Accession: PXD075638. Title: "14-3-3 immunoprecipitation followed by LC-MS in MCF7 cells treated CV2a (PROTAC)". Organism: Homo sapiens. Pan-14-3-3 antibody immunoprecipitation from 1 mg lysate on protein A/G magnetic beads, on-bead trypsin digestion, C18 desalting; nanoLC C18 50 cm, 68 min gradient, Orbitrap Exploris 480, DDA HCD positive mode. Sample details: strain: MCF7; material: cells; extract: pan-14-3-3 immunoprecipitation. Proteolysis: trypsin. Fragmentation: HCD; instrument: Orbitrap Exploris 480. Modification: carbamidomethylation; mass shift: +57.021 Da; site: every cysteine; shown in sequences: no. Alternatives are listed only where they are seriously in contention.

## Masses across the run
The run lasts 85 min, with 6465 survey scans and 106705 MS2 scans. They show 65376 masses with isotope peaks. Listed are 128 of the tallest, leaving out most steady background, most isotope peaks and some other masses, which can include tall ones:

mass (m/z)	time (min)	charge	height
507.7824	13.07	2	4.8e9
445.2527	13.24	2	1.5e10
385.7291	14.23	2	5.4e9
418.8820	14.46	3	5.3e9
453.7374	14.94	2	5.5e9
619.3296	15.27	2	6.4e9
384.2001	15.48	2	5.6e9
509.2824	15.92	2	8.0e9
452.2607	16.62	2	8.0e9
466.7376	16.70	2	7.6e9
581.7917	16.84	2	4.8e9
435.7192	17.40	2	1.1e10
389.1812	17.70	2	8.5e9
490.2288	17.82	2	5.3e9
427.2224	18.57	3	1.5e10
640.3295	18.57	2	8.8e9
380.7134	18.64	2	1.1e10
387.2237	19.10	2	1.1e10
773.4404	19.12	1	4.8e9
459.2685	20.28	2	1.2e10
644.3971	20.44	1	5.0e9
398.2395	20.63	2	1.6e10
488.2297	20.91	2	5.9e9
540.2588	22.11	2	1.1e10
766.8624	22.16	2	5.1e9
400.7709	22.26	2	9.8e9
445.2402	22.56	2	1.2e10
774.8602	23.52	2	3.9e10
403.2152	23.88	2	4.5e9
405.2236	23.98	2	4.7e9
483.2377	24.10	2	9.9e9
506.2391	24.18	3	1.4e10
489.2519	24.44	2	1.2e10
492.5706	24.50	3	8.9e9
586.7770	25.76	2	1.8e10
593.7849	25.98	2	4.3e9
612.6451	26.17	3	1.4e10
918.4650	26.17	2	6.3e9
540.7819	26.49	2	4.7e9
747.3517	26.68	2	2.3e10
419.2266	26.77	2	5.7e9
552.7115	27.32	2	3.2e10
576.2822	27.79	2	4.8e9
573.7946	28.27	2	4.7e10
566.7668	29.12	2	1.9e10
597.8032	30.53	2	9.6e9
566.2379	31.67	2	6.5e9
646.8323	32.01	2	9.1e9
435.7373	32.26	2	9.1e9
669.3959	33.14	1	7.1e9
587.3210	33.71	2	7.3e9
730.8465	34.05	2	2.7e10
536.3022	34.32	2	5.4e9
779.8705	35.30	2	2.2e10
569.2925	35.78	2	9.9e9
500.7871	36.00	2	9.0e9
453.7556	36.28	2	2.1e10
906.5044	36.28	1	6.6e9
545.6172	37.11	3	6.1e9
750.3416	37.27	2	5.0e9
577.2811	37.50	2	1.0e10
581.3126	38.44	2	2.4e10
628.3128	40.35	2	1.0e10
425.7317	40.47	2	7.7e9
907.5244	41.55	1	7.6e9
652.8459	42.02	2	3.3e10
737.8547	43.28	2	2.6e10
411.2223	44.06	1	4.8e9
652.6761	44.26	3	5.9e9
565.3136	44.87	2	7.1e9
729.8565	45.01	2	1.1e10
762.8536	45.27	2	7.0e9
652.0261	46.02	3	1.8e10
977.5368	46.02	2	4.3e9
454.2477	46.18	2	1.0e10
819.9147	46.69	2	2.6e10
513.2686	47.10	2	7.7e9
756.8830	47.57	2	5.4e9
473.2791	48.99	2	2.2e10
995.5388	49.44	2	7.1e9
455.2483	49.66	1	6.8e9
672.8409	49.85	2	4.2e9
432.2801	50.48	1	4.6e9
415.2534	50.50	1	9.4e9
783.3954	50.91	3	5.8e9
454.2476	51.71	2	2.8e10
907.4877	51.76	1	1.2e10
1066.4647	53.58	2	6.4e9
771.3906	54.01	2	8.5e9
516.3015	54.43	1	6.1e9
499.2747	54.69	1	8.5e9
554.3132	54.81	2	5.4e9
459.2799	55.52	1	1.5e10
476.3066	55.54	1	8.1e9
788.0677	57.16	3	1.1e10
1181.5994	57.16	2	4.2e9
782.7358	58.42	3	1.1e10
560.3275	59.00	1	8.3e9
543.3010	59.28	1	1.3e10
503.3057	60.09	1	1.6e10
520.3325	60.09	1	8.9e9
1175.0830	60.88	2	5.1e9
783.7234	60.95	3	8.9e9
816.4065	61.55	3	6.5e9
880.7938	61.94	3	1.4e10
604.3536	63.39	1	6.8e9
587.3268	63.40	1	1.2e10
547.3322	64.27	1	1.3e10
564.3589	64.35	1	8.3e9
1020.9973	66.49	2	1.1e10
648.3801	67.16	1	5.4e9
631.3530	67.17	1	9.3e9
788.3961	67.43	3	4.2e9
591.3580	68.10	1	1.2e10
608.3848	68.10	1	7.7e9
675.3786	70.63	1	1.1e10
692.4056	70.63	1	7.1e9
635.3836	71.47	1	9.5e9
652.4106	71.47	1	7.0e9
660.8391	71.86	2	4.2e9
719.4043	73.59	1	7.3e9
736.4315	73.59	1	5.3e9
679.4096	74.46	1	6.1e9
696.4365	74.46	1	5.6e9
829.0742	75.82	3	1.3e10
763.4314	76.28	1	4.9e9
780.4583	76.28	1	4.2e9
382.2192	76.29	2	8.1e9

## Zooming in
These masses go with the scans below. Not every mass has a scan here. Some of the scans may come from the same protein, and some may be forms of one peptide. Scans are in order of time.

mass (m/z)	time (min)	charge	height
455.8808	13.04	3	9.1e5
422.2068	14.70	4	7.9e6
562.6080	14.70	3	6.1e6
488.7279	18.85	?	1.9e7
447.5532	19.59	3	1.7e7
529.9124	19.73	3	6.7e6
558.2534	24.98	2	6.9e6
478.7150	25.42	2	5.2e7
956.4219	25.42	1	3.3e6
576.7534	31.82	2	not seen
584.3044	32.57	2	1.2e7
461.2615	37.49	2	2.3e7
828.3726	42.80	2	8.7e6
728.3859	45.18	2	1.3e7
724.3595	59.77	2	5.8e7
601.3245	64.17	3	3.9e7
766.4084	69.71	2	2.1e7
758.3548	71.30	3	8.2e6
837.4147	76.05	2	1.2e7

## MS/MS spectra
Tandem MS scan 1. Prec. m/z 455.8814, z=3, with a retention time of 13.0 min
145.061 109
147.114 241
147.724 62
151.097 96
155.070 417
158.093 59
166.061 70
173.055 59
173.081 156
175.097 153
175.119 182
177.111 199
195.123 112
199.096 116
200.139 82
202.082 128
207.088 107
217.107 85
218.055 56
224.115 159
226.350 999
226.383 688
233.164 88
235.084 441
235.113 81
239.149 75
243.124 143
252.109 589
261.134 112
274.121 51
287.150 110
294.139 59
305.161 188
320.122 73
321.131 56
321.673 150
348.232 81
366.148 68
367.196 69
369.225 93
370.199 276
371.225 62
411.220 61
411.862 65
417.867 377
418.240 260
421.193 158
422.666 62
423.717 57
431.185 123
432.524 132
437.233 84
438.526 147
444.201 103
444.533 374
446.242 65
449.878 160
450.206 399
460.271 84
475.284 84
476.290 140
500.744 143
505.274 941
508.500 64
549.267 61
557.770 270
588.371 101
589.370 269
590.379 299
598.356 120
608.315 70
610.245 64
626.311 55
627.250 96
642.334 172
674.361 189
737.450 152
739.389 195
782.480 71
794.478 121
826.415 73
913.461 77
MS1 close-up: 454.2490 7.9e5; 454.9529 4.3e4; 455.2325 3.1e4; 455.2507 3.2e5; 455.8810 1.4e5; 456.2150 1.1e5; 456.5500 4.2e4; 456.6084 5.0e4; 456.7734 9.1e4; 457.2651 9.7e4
Rank 1: NHNSSSPHSGVSR
Assignment confidence: 0.99
Protein: Mitogen-activated protein kinase kinase kinase 3 (MAP3K3, Q99759)
Identified fragments: y1+ (175.12), y4+ (418.24), y5+ (505.27), y6+ (642.33), y6++ (321.67), y7+ (739.39), y7++ (370.20), y8+ (826.42), y9+ (913.46), y10++ (500.74), y11++ (557.77), y12+++ (417.87), b2+ (252.11), b3+ (366.15), b6+ (627.25), b8++ (431.19), y1-NH3+ (158.09), b2-NH3+ (235.08), b8-NH3++ (422.67), a2+ (224.12), parent-H2O+++ (449.88), parent-NH3+++ (450.21)

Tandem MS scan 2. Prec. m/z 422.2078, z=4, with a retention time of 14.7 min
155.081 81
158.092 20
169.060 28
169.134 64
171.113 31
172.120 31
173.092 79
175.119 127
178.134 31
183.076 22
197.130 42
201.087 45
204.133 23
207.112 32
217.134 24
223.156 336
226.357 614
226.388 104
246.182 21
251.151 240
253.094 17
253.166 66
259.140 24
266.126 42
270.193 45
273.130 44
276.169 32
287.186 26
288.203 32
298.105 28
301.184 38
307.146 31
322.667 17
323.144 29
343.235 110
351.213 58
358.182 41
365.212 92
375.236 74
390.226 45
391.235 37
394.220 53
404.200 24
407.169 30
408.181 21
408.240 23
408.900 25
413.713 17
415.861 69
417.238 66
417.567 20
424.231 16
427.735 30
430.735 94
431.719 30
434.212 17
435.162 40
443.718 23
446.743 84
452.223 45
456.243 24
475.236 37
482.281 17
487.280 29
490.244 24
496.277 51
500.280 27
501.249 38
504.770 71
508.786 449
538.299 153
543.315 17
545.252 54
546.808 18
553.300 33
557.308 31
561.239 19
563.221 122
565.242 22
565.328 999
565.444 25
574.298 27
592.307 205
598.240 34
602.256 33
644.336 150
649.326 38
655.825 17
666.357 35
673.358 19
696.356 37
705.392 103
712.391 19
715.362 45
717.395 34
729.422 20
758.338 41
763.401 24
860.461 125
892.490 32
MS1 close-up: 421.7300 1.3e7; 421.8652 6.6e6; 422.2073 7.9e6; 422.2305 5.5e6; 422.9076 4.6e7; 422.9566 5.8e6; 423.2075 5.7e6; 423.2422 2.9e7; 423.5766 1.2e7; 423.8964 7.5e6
Rank 1: EADHQPPGHCTLPVK
Assignment confidence: 0.90
Protein: E3 ubiquitin-protein ligase TRIM32 (TRIM32, Q13049)
Identified fragments: y2+ (246.18), y3+ (343.24), y3++ (172.12), y6+ (717.40), y7++ (427.74), y8++ (456.24), y9++ (504.77), y10++ (553.30), b2+ (201.09), b2-H2O+ (183.08), b3-H2O+ (298.11), b4-H2O+ (435.16), b5-H2O+ (563.22), a2+ (173.09)
Apparently also in the isolation window: HLRPPQYVTR (3+), giving y1+ (175.12), b2+ (251.15), y2+ (276.17), y3+ (375.24), y4+ (538.30), y5+ (666.36), b6+ (729.42), y7+ (860.46)

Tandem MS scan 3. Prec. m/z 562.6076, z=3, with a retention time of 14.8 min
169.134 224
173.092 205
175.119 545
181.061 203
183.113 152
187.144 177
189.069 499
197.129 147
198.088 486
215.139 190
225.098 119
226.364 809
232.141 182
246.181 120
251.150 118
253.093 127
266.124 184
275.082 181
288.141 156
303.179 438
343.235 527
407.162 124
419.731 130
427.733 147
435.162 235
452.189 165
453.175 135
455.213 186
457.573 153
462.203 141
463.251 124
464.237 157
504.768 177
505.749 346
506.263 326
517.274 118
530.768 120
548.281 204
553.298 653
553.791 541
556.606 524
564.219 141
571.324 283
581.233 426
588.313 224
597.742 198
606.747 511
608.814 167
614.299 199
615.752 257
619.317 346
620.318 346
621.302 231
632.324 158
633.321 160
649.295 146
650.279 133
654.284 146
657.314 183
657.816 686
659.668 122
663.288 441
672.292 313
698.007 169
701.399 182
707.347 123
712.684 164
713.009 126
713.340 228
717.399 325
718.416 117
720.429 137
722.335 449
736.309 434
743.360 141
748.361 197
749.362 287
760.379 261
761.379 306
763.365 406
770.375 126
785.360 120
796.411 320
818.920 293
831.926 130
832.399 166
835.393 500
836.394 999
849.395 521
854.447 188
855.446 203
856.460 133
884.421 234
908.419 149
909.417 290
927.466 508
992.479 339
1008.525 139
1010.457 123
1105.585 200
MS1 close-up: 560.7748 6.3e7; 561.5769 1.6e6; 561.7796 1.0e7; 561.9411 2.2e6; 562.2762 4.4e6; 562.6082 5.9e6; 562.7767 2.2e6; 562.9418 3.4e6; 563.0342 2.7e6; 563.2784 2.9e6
The same neutral mass as scan 2, at another charge and at about the same time. Shared peaks include scan 2's y2+, y3+, y6+, y7++, y9++ and y10++.
Rank 1: EADHQPPGHCTLPVK
Assignment confidence: 0.99
Protein: E3 ubiquitin-protein ligase TRIM32 (TRIM32, Q13049)
Identified fragments: y2+ (246.18), y3+ (343.24), y6+ (717.40), y7+ (854.45), y7++ (427.73), y9+ (1008.53), y9++ (504.77), y10+ (1105.59), y10++ (553.30), y12+++ (457.57), y13++ (743.36), b4+ (453.18), b5+ (581.23), b11++ (615.75), b12++ (672.29), y11-NH3++ (608.81), y14-NH3++ (770.38), b4-H2O+ (435.16), b11-H2O++ (606.75), b12-H2O++ (663.29), a2+ (173.09), parent-H2O+++ (556.61), int(ADHQ) (452.19), y7+ 13C (855.45)

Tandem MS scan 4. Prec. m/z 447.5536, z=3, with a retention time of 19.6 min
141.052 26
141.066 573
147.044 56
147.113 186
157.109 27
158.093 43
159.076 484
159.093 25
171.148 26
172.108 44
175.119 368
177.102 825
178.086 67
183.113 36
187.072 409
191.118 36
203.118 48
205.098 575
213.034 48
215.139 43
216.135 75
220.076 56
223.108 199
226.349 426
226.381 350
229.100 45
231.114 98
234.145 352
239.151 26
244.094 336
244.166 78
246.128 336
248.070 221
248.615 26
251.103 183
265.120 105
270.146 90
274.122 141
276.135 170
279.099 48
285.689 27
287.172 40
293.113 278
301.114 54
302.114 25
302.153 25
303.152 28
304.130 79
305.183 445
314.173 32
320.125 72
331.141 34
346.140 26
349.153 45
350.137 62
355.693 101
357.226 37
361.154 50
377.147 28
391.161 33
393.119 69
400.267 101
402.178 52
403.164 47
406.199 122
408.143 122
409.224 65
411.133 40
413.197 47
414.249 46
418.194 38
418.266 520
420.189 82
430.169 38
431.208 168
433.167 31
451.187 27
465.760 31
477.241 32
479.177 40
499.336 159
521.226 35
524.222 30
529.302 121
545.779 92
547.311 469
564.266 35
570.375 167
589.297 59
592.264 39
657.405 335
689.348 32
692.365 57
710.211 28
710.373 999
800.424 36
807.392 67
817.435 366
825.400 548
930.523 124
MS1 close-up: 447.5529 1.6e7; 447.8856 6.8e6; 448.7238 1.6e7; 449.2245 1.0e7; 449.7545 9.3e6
Rank 1: YSCLCSAVRPK
Assignment confidence: 0.99
Protein: E3 ubiquitin-protein ligase TRIM32 (TRIM32, Q13049)
Identified fragments: y1+ (147.11), y2+ (244.17), y3+ (400.27), y4+ (499.34), y5+ (570.38), y5++ (285.69), y6+ (657.41), y7+ (817.44), y7++ (409.22), y8+ (930.52), y8++ (465.76), y9++ (545.78), y10++ (589.30), b2+ (251.10), b3+ (411.13), b4+ (524.22), b3-H2O+ (393.12), a2+ (223.11)

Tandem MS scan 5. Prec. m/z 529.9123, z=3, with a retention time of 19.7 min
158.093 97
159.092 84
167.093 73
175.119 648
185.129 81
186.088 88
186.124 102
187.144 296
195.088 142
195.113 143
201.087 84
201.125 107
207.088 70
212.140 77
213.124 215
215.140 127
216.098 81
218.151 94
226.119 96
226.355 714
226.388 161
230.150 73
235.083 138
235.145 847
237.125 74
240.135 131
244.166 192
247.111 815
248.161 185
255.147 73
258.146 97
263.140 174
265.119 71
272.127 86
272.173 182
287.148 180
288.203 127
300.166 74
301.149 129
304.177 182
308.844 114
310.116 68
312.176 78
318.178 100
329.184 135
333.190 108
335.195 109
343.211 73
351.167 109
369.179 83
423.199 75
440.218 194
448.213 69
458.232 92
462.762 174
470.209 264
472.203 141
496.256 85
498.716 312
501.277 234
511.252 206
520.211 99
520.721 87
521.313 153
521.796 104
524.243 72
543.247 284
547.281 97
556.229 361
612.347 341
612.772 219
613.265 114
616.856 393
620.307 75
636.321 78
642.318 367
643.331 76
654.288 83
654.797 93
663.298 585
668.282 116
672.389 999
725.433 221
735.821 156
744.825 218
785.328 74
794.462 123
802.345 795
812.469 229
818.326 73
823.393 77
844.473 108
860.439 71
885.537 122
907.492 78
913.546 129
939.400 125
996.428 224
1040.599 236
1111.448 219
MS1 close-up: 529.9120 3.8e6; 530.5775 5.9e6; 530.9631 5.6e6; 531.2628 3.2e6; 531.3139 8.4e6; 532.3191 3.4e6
Rank 1: VYTLDGHCVACHR
Assignment confidence: 0.99
Protein: E3 ubiquitin-protein ligase TRIM32 (TRIM32, Q13049)
Identified fragments: y1+ (175.12), y2+ (312.18), y3+ (472.20), y4+ (543.25), y4++ (272.13), y5+ (642.32), y6+ (802.35), y7+ (939.40), y7++ (470.21), y8+ (996.43), y8++ (498.72), y9+ (1111.45), y9++ (556.23), y10++ (612.77), y11++ (663.30), y12++ (744.83), b2+ (263.14), y1-NH3+ (158.09), y6-NH3+ (785.33), y11-H2O++ (654.29), y12-H2O++ (735.82), a2+ (235.15), parent-NH3+++ (524.24), int(DGH) (310.12), int(LDGH) (423.20)

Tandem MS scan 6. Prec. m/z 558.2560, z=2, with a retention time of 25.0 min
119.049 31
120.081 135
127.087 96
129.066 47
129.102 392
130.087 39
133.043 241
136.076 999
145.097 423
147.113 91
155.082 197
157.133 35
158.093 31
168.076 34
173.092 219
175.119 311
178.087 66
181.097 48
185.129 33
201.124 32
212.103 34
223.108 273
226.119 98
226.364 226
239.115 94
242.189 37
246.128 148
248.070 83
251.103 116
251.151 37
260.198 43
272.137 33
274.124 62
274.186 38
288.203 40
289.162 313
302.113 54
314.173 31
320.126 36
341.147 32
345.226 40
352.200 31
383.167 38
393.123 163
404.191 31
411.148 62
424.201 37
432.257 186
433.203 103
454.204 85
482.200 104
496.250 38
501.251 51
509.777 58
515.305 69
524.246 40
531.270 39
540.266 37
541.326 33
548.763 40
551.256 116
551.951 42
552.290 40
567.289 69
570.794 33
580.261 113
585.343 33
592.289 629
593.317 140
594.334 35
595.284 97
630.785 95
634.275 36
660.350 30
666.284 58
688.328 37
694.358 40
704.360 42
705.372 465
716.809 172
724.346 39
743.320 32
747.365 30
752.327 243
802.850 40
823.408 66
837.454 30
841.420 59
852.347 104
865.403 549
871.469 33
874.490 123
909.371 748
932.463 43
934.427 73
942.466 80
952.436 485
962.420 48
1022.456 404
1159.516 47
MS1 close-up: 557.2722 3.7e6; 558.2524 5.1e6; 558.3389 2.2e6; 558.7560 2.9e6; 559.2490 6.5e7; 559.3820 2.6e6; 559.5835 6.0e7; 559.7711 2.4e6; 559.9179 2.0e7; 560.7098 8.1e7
Relative to scan 4, this peptide measures about 225.14 Da lighter. Shared peaks include that scan's b2+. Shifted by that mass: scan 4's y3+ to 175.12 (y1+ here), y5+ to 345.23 (y3+ here), y6+ to 432.26 (y4+ here), y7+ to 592.29 (y5+ here), y8+ to 705.37 (y6+ here).
Rank 1: YSCLCSAVR
Assignment confidence: 0.99
Protein: E3 ubiquitin-protein ligase TRIM32 (TRIM32, Q13049)
Identified fragments: y1+ (175.12), y2+ (274.19), y3+ (345.23), y4+ (432.26), y5+ (592.29), y6+ (705.37), y7+ (865.40), y7++ (433.20), y8+ (952.44), b2+ (251.10), y1-NH3+ (158.09), y7-H2O++ (424.20), y8-H2O+ (934.43), b3-H2O+ (393.12), a2+ (223.11), Imm-C(cam) (133.04), Imm-Y (136.08)

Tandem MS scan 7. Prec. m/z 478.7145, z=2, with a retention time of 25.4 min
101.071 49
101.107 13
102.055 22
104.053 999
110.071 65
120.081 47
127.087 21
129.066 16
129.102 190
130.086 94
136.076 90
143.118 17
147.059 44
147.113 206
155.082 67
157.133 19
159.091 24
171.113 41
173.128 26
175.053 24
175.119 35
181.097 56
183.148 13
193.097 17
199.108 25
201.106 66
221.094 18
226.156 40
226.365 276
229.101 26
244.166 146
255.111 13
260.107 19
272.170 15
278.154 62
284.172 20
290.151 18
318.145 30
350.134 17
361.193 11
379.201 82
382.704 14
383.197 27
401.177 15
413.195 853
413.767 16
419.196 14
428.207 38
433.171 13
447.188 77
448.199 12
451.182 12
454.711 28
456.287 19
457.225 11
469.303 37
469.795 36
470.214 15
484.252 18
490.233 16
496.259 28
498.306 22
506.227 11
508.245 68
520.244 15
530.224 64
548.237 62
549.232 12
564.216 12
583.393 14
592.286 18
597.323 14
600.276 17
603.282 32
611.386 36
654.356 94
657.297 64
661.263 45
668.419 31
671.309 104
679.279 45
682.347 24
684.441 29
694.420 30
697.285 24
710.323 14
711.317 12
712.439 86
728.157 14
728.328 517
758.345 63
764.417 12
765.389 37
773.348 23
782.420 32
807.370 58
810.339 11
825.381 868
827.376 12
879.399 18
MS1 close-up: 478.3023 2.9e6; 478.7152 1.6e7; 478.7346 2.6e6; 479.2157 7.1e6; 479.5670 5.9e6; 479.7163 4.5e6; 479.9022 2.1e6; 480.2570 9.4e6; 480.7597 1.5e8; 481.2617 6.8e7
Rank 1: MPGYETMK
Assignment confidence: 0.99
Protein: Mitogen-activated protein kinase kinase kinase 3 (MAP3K3, Q99759)
Identified fragments: y1+ (147.11), y2+ (278.15), y3+ (379.20), y4+ (508.25), y5+ (671.31), y6+ (728.33), y7+ (825.38), y7++ (413.20), b2+ (229.10), b6+ (679.28), y1-H2O+ (129.10), y1-NH3+ (130.09), y3-H2O+ (361.19), y4-H2O+ (490.23), y6-H2O+ (710.32), y7-H2O+ (807.37), b6-H2O+ (661.26), a2+ (201.11), int(PG-CO) (127.09), int(PG) (155.08), int(GY-CO) (193.10), int(GY) (221.09), int(PGY) (318.15), int(GYE) (350.13), int(PGYE) (447.19), int(GYET) (451.18), int(PGYET) (548.24), Imm-K (101.11), Imm-E (102.06), Imm-M (104.05), Imm-Y (136.08)

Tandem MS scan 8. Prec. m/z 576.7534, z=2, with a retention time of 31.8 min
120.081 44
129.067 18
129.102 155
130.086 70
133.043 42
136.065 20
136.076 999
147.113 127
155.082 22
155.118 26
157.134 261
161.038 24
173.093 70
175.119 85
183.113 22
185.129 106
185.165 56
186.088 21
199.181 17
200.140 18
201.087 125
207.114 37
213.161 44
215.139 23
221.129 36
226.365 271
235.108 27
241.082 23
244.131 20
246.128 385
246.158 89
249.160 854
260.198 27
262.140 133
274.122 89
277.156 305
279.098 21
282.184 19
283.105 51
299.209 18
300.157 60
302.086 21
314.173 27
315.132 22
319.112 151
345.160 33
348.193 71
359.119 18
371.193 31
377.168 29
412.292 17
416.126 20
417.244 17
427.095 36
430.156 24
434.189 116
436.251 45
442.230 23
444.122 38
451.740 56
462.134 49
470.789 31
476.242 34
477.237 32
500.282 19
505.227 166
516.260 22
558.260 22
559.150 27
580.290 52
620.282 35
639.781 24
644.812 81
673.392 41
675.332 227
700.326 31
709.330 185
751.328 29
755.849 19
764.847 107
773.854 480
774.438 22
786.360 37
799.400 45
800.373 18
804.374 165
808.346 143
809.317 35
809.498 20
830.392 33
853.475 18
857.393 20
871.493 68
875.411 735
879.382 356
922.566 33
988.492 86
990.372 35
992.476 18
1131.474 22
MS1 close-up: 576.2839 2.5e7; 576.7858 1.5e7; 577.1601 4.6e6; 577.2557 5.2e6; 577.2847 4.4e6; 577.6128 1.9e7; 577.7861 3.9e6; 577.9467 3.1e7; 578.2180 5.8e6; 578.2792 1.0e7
Rank 1: CIAGMCVDAR
Assignment confidence: 0.90
Protein: E3 ubiquitin-protein ligase TRIM32 (TRIM32, Q13049)
Identified fragments: y1+ (175.12), y2+ (246.16), y5+ (620.28), y6+ (751.33), y7+ (808.35), y8+ (879.38), y9+ (992.48), b2+ (274.12), b3+ (345.16), a1+ (133.04), a2+ (246.13)
Apparently also in the isolation window: YLAEVAAGDDK (2+), giving y1+ (147.11), y2+ (262.14), b2+ (277.16), b3+ (348.19), y3+ (377.17), y4+ (434.19), b4+ (477.24), y5+ (505.23), y7+ (675.33), y8+ (804.37), y9+ (875.41), y10+ (988.49)

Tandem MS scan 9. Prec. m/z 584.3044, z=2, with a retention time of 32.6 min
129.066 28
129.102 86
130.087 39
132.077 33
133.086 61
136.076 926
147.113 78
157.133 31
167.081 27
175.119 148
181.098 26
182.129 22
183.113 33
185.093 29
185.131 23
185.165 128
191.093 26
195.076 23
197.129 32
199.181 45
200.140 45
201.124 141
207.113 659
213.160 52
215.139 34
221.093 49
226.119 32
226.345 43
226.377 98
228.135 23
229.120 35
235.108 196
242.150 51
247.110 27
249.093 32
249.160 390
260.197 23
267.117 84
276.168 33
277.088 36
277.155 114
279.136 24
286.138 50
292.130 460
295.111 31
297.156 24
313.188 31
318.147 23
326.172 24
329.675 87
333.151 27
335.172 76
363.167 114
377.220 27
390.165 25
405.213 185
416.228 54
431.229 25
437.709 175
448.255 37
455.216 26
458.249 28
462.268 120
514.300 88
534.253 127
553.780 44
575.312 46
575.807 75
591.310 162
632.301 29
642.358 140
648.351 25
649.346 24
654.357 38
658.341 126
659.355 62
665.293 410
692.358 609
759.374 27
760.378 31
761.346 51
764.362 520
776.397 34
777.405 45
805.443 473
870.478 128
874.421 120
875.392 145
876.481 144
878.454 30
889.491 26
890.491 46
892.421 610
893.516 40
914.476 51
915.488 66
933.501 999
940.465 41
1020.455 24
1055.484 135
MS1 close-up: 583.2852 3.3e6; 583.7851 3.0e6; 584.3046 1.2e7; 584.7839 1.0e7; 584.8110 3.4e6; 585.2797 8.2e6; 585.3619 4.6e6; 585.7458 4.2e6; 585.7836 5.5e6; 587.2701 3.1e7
Rank 1: AYGALTESVTR
Assignment confidence: 0.99
Protein: Mitogen-activated protein kinase kinase kinase 3 (MAP3K3, Q99759)
Identified fragments: y1+ (175.12), y2+ (276.17), y4+ (462.27), y5+ (591.31), y6+ (692.36), y7+ (805.44), y8+ (876.48), y9+ (933.50), b2+ (235.11), b3+ (292.13), b4+ (363.17), y9-H2O+ (915.49), y9-H2O++ (458.25), a2+ (207.11), a4+ (335.17), int(GA) (129.07), int(VT-H2O) (183.11), int(LT-H2O) (197.13), int(VT) (201.12), int(LT) (215.14), int(YG) (221.09), int(GAL) (242.15), Imm-Y (136.08)
Apparently also in the isolation window: LYQVMETER (2+), giving b2+ (277.16), b3+ (405.21), y4+ (534.25), y5+ (665.29), b6+ (764.36), y7+ (892.42), y8+ (1055.48)

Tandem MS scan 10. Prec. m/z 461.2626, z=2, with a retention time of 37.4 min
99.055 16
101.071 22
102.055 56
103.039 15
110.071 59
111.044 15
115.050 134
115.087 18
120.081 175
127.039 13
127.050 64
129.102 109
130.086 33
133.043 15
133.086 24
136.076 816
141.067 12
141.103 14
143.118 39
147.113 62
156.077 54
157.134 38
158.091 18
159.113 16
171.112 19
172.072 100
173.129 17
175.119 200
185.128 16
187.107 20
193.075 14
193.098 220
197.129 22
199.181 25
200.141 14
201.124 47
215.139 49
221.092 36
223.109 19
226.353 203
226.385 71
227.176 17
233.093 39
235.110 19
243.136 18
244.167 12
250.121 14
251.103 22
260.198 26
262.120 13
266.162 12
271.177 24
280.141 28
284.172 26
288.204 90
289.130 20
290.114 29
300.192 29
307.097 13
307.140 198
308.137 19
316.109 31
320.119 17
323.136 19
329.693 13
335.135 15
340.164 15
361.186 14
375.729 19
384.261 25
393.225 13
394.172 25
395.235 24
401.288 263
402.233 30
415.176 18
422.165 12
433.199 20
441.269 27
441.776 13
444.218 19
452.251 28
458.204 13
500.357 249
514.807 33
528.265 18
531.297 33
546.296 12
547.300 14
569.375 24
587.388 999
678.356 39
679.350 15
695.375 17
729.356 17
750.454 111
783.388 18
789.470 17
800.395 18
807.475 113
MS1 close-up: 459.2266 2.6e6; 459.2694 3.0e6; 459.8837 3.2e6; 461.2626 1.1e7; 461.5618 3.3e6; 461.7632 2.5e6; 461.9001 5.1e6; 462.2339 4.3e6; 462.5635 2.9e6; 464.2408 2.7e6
Rank 1: GGGYSVLIR
Assignment confidence: 0.99
Protein: E3 ubiquitin-protein ligase TRIM32 (TRIM32, Q13049)
Identified fragments: y1+ (175.12), y2+ (288.20), y3+ (401.29), y4+ (500.36), y5+ (587.39), y6+ (750.45), y6++ (375.73), y7+ (807.48), b2+ (115.05), b3+ (172.07), b4+ (335.14), b5+ (422.17), y1-NH3+ (158.09), y2-NH3+ (271.18), y3-NH3+ (384.26), y5-H2O+ (569.38), y7-H2O+ (789.47), y7-H2O++ (395.24), a4+ (307.14), a5+ (394.17), int(SV-CO) (159.11), int(SV) (187.11), int(GY-CO) (193.10), int(LI-CO) (199.18), int(GY) (221.09), int(YS-CO) (223.11), int(LI) (227.18), int(YS-H2O) (233.09), int(YS) (251.10), int(SVL) (300.19), Imm-Y (136.08)

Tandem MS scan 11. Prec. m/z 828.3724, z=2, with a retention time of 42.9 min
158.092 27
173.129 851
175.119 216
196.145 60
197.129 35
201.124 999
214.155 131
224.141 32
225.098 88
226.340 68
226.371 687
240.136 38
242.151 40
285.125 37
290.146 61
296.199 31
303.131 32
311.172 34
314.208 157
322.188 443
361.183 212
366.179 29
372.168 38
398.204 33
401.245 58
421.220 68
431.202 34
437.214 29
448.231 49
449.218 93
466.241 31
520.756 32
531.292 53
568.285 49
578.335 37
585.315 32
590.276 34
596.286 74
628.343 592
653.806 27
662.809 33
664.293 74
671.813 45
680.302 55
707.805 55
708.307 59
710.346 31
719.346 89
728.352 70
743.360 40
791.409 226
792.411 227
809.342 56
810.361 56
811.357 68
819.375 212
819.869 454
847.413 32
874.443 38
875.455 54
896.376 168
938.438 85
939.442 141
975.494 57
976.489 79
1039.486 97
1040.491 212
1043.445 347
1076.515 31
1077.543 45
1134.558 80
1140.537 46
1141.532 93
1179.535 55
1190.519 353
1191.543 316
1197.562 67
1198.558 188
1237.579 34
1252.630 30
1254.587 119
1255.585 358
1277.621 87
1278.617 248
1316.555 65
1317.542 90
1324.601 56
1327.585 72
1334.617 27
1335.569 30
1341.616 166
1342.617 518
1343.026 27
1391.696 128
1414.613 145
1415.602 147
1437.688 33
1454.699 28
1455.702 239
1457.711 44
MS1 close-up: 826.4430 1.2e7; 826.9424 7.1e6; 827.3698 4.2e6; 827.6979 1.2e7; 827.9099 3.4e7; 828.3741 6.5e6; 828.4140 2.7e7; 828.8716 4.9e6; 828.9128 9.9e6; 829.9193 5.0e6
Rank 1: QISHFFSENEDFR
Assignment confidence: 0.90
Protein: E3 ubiquitin-protein ligase TRIM32 (TRIM32, Q13049)
Identified fragments: y1+ (175.12), y2+ (322.19), y3+ (437.21), y5+ (680.30), y6+ (809.34), y7+ (896.38), y8+ (1043.45), y9+ (1190.52), y10+ (1327.59), y10++ (664.29), y11+ (1414.61), y11++ (707.81), b2+ (242.15), b4+ (466.24), b7+ (847.41), y1-NH3+ (158.09), b2-H2O+ (224.14), b3-H2O+ (311.17), b4-H2O+ (448.23), b4-NH3+ (449.22), b5-NH3+ (596.29), b6-NH3+ (743.36), b11-H2O+ (1316.56), b11-NH3+ (1317.54), a2+ (214.16), parent-H2O++ (819.38), parent-NH3++ (819.87), int(SHF) (372.17), y11++ 13C (708.31)

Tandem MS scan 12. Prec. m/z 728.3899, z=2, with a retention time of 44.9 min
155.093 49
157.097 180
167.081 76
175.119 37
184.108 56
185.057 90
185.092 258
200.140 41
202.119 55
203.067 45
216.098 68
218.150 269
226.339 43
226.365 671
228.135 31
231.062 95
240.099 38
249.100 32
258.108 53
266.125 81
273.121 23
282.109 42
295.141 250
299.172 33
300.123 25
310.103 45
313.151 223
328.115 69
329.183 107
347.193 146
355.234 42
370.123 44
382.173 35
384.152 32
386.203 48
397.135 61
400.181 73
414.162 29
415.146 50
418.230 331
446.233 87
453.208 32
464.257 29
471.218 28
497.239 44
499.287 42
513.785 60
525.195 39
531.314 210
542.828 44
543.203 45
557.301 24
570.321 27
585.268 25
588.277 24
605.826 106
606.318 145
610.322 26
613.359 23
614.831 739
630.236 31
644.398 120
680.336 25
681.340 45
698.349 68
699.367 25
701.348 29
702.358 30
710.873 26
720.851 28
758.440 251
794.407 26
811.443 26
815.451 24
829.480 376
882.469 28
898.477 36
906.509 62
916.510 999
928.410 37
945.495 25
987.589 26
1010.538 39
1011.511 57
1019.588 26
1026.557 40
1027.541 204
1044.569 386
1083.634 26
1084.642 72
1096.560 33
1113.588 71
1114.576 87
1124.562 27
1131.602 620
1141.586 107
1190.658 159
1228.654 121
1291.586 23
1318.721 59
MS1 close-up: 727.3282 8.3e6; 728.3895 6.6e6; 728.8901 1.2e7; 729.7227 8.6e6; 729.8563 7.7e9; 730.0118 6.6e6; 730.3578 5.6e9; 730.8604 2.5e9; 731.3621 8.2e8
Rank 1: HQGNLFTLVPSSR
Assignment confidence: 0.90
Protein: Mitogen-activated protein kinase kinase kinase 3 (MAP3K3, Q99759)
Identified fragments: y1+ (175.12), y4+ (446.23), y8+ (906.51), y9+ (1019.59), y11+ (1190.66), y12+ (1318.72), b2+ (266.13), b9+ (1010.54), b2-NH3+ (249.10)

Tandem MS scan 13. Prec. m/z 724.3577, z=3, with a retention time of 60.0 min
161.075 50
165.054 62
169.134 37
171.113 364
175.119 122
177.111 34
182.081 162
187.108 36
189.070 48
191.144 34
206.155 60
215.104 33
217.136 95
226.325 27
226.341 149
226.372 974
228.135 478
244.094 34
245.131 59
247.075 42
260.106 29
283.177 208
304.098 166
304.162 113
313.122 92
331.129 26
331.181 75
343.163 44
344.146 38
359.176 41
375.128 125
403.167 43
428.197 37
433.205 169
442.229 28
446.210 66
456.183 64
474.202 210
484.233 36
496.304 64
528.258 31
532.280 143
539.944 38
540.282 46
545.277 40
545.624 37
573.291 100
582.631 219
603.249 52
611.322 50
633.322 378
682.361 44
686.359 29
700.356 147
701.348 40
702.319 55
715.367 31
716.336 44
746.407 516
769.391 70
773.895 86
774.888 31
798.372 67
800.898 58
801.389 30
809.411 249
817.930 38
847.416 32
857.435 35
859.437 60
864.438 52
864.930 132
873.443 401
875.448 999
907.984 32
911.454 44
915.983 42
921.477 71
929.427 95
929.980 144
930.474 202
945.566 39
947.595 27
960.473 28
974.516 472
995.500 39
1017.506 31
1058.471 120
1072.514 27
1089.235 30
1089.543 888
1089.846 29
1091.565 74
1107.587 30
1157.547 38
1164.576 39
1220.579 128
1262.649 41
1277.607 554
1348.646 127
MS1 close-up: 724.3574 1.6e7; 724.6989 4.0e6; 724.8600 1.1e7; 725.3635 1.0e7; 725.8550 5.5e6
Rank 1: QRPSAEELLTHHFAQLMY
Assignment confidence: 0.90
Protein: Mitogen-activated protein kinase kinase kinase 3 (MAP3K3, Q99759)
Identified fragments: y1+ (182.08), y2+ (313.12), b5+ (540.28), b7+ (798.37), b8+ (911.45), b11+ (1262.65), b12++ (700.36), b13++ (773.90), b14++ (809.41), b15++ (873.44), b16++ (929.98), b17++ (995.50), b10-H2O+ (1107.59), b14-NH3++ (800.90), b15-H2O++ (864.44), b15-NH3++ (864.93), b16-NH3++ (921.48)
Apparently also in the isolation window: VAGMDVELTVEER (2+), giving b2+ (171.11), y1+ (175.12), b3+ (228.14), y2+ (304.16), b4+ (359.18), y3+ (433.21), b5+ (474.20), y5+ (633.32), y6+ (746.41), y7+ (875.45), y8+ (974.52), y9+ (1089.54), y10+ (1220.58), y11+ (1277.61), y12+ (1348.65)

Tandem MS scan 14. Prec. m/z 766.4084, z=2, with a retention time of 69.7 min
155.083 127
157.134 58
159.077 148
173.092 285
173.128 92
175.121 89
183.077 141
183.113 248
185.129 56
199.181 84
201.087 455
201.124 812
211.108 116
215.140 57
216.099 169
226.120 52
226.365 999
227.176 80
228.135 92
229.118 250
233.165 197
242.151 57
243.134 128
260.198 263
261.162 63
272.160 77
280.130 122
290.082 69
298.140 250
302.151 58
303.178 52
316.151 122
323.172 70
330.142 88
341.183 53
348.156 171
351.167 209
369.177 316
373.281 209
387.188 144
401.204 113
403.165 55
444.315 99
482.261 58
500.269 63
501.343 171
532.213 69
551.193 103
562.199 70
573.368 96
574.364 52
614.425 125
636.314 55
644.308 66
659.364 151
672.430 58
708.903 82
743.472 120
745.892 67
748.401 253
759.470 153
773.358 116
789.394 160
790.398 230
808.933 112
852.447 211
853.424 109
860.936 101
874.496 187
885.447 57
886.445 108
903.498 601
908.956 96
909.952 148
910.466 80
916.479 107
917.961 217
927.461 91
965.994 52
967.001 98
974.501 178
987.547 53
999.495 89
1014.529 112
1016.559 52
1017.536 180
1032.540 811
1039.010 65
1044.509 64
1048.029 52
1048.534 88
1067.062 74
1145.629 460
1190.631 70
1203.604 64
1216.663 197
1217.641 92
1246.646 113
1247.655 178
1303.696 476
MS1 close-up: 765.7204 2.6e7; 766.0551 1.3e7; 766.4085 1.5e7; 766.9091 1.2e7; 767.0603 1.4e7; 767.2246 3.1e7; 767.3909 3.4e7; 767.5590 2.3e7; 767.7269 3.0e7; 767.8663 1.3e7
Rank 1: EVSALECEIQLLK
Assignment confidence: 0.99
Protein: Mitogen-activated protein kinase kinase kinase 3 (MAP3K3, Q99759)
Identified fragments: y2+ (260.20), y3+ (373.28), y4+ (501.34), y5+ (614.43), y6+ (743.47), y7+ (903.50), y8+ (1032.54), y9+ (1145.63), y10+ (1216.66), y11+ (1303.70), b2+ (229.12), b3+ (316.15), b4+ (387.19), b5+ (500.27), y8-H2O+ (1014.53), b2-H2O+ (211.11), b3-H2O+ (298.14), b4-H2O+ (369.18), b5-H2O+ (482.26), a2+ (201.12), int(SAL) (272.16), int(SALE) (401.20), int(LEC) (403.17)

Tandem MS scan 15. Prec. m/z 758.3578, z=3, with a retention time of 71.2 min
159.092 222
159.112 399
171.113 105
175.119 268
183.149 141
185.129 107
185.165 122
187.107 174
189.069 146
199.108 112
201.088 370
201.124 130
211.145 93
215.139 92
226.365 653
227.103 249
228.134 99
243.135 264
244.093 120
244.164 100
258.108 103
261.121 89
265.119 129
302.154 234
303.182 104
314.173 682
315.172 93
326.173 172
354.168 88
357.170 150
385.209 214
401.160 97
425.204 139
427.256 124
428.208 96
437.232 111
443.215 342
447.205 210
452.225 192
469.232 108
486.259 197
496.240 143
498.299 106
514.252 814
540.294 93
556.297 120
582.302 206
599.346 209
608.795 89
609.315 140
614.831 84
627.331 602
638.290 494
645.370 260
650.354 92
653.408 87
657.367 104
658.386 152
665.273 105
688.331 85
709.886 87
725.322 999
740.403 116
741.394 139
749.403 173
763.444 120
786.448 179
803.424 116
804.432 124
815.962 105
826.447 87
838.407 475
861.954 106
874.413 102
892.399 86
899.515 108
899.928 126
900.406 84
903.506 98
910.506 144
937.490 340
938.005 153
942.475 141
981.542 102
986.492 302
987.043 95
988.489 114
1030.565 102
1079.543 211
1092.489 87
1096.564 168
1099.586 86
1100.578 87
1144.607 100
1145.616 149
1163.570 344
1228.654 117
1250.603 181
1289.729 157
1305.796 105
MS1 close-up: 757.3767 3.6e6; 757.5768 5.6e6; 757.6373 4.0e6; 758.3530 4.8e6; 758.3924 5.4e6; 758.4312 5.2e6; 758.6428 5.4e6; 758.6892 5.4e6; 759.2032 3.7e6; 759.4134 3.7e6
Rank 1: SVTGTPYWMSPEVISGEGYGR
Assignment confidence: 0.90
Protein: Mitogen-activated protein kinase kinase kinase 3 (MAP3K3, Q99759) (or a close relative)
Identified fragments: y1+ (175.12), y4+ (452.23), y6+ (638.29), y7+ (725.32), y8+ (838.41), y11+ (1163.57), y12+ (1250.60), b2+ (187.11), b7-H2O+ (688.33), b8-H2O+ (874.41), b10-H2O+ (1092.49), a2+ (159.11), int(GEG) (244.09), int(PEV) (326.17), int(PYW) (447.21), int(PYWMS) (665.27), Imm-W (159.09)

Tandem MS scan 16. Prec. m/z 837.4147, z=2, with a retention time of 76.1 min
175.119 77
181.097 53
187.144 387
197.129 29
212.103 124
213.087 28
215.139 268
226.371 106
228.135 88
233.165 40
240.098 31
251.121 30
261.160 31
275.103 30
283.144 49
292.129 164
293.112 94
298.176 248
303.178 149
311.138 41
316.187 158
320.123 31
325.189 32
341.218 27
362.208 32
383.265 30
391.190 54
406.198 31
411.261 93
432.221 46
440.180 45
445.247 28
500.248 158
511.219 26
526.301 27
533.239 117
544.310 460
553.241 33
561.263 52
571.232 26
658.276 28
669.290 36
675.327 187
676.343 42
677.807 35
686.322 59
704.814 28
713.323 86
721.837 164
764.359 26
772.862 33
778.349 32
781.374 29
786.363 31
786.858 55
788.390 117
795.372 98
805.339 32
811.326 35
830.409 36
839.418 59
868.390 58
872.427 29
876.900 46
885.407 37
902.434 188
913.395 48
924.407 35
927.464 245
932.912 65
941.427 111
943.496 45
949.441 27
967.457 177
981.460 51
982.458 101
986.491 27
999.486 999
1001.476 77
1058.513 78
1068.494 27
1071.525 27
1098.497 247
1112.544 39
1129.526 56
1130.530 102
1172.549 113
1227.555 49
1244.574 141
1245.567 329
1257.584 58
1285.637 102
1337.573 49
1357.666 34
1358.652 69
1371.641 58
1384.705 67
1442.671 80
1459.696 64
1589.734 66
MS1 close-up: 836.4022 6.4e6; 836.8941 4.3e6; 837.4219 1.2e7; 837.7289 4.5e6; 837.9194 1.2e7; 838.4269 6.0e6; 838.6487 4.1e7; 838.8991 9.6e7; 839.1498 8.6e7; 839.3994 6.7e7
Rank 1: TLTIFMEYMPGGSVK
Assignment confidence: 0.99
Protein: Mitogen-activated protein kinase kinase kinase 3 (MAP3K3, Q99759)
Identified fragments: y6+ (544.31), y9+ (967.46), y10+ (1098.50), y11+ (1245.57), y12+ (1358.65), y13+ (1459.70), b2+ (215.14), b3+ (316.19), b8+ (999.49), b9+ (1130.53), y6-H2O+ (526.30), y9-H2O+ (949.44), y13-NH3+ (1442.67), y13-NH3++ (721.84), b2-H2O+ (197.13), b3-H2O+ (298.18), b4-H2O+ (411.26), a2+ (187.14), int(PGG) (212.10), int(IF-CO) (233.17), int(IF) (261.16), int(EY-H2O) (275.10), int(EY) (293.11), int(TIF) (362.21)

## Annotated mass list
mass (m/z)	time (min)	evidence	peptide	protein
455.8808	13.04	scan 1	NHNSSSPHSGVSR	MAP3K3
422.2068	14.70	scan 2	EADHQPPGHCTLPVK	TRIM32
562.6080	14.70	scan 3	EADHQPPGHCTLPVK	TRIM32
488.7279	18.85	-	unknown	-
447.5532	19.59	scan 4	YSCLCSAVRPK	TRIM32
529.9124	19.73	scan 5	VYTLDGHCVACHR	TRIM32
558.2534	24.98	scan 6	YSCLCSAVR	TRIM32
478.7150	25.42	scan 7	MPGYETMK	MAP3K3
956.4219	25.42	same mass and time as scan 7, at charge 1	MPGYETMK	MAP3K3
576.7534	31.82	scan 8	CIAGMCVDAR	TRIM32
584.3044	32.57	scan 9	AYGALTESVTR	MAP3K3
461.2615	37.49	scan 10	GGGYSVLIR	TRIM32
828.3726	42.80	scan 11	QISHFFSENEDFR	TRIM32
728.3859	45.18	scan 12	HQGNLFTLVPSSR	MAP3K3
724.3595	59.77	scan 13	QRPSAEELLTHHFAQLMY	MAP3K3
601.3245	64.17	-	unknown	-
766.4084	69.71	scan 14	EVSALECEIQLLK	MAP3K3
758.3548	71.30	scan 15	SVTGTPYWMSPEVISGEGYGR	MAP3K3 (or a close relative)
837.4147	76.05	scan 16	TLTIFMEYMPGGSVK	MAP3K3

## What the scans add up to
- Scans 1, 7, 9, 12, 13, 14, 15 and 16: 8 peptides of Mitogen-activated protein kinase kinase kinase 3 (MAP3K3, Q99759). These scans cover residues 25-32, 126-138, 301-313, 405-417, 438-452, 457-467, 526-546 and 609-626 of its 626 residues. 1 of the peptides could also come from a close relative.
- Scans 2, 3, 4, 5, 6, 8, 10 and 11: 7 peptides of E3 ubiquitin-protein ligase TRIM32 (TRIM32, Q13049). These scans cover residues 125-139, 454-466, 507-517, 564-586 and 605-613 of its 653 residues.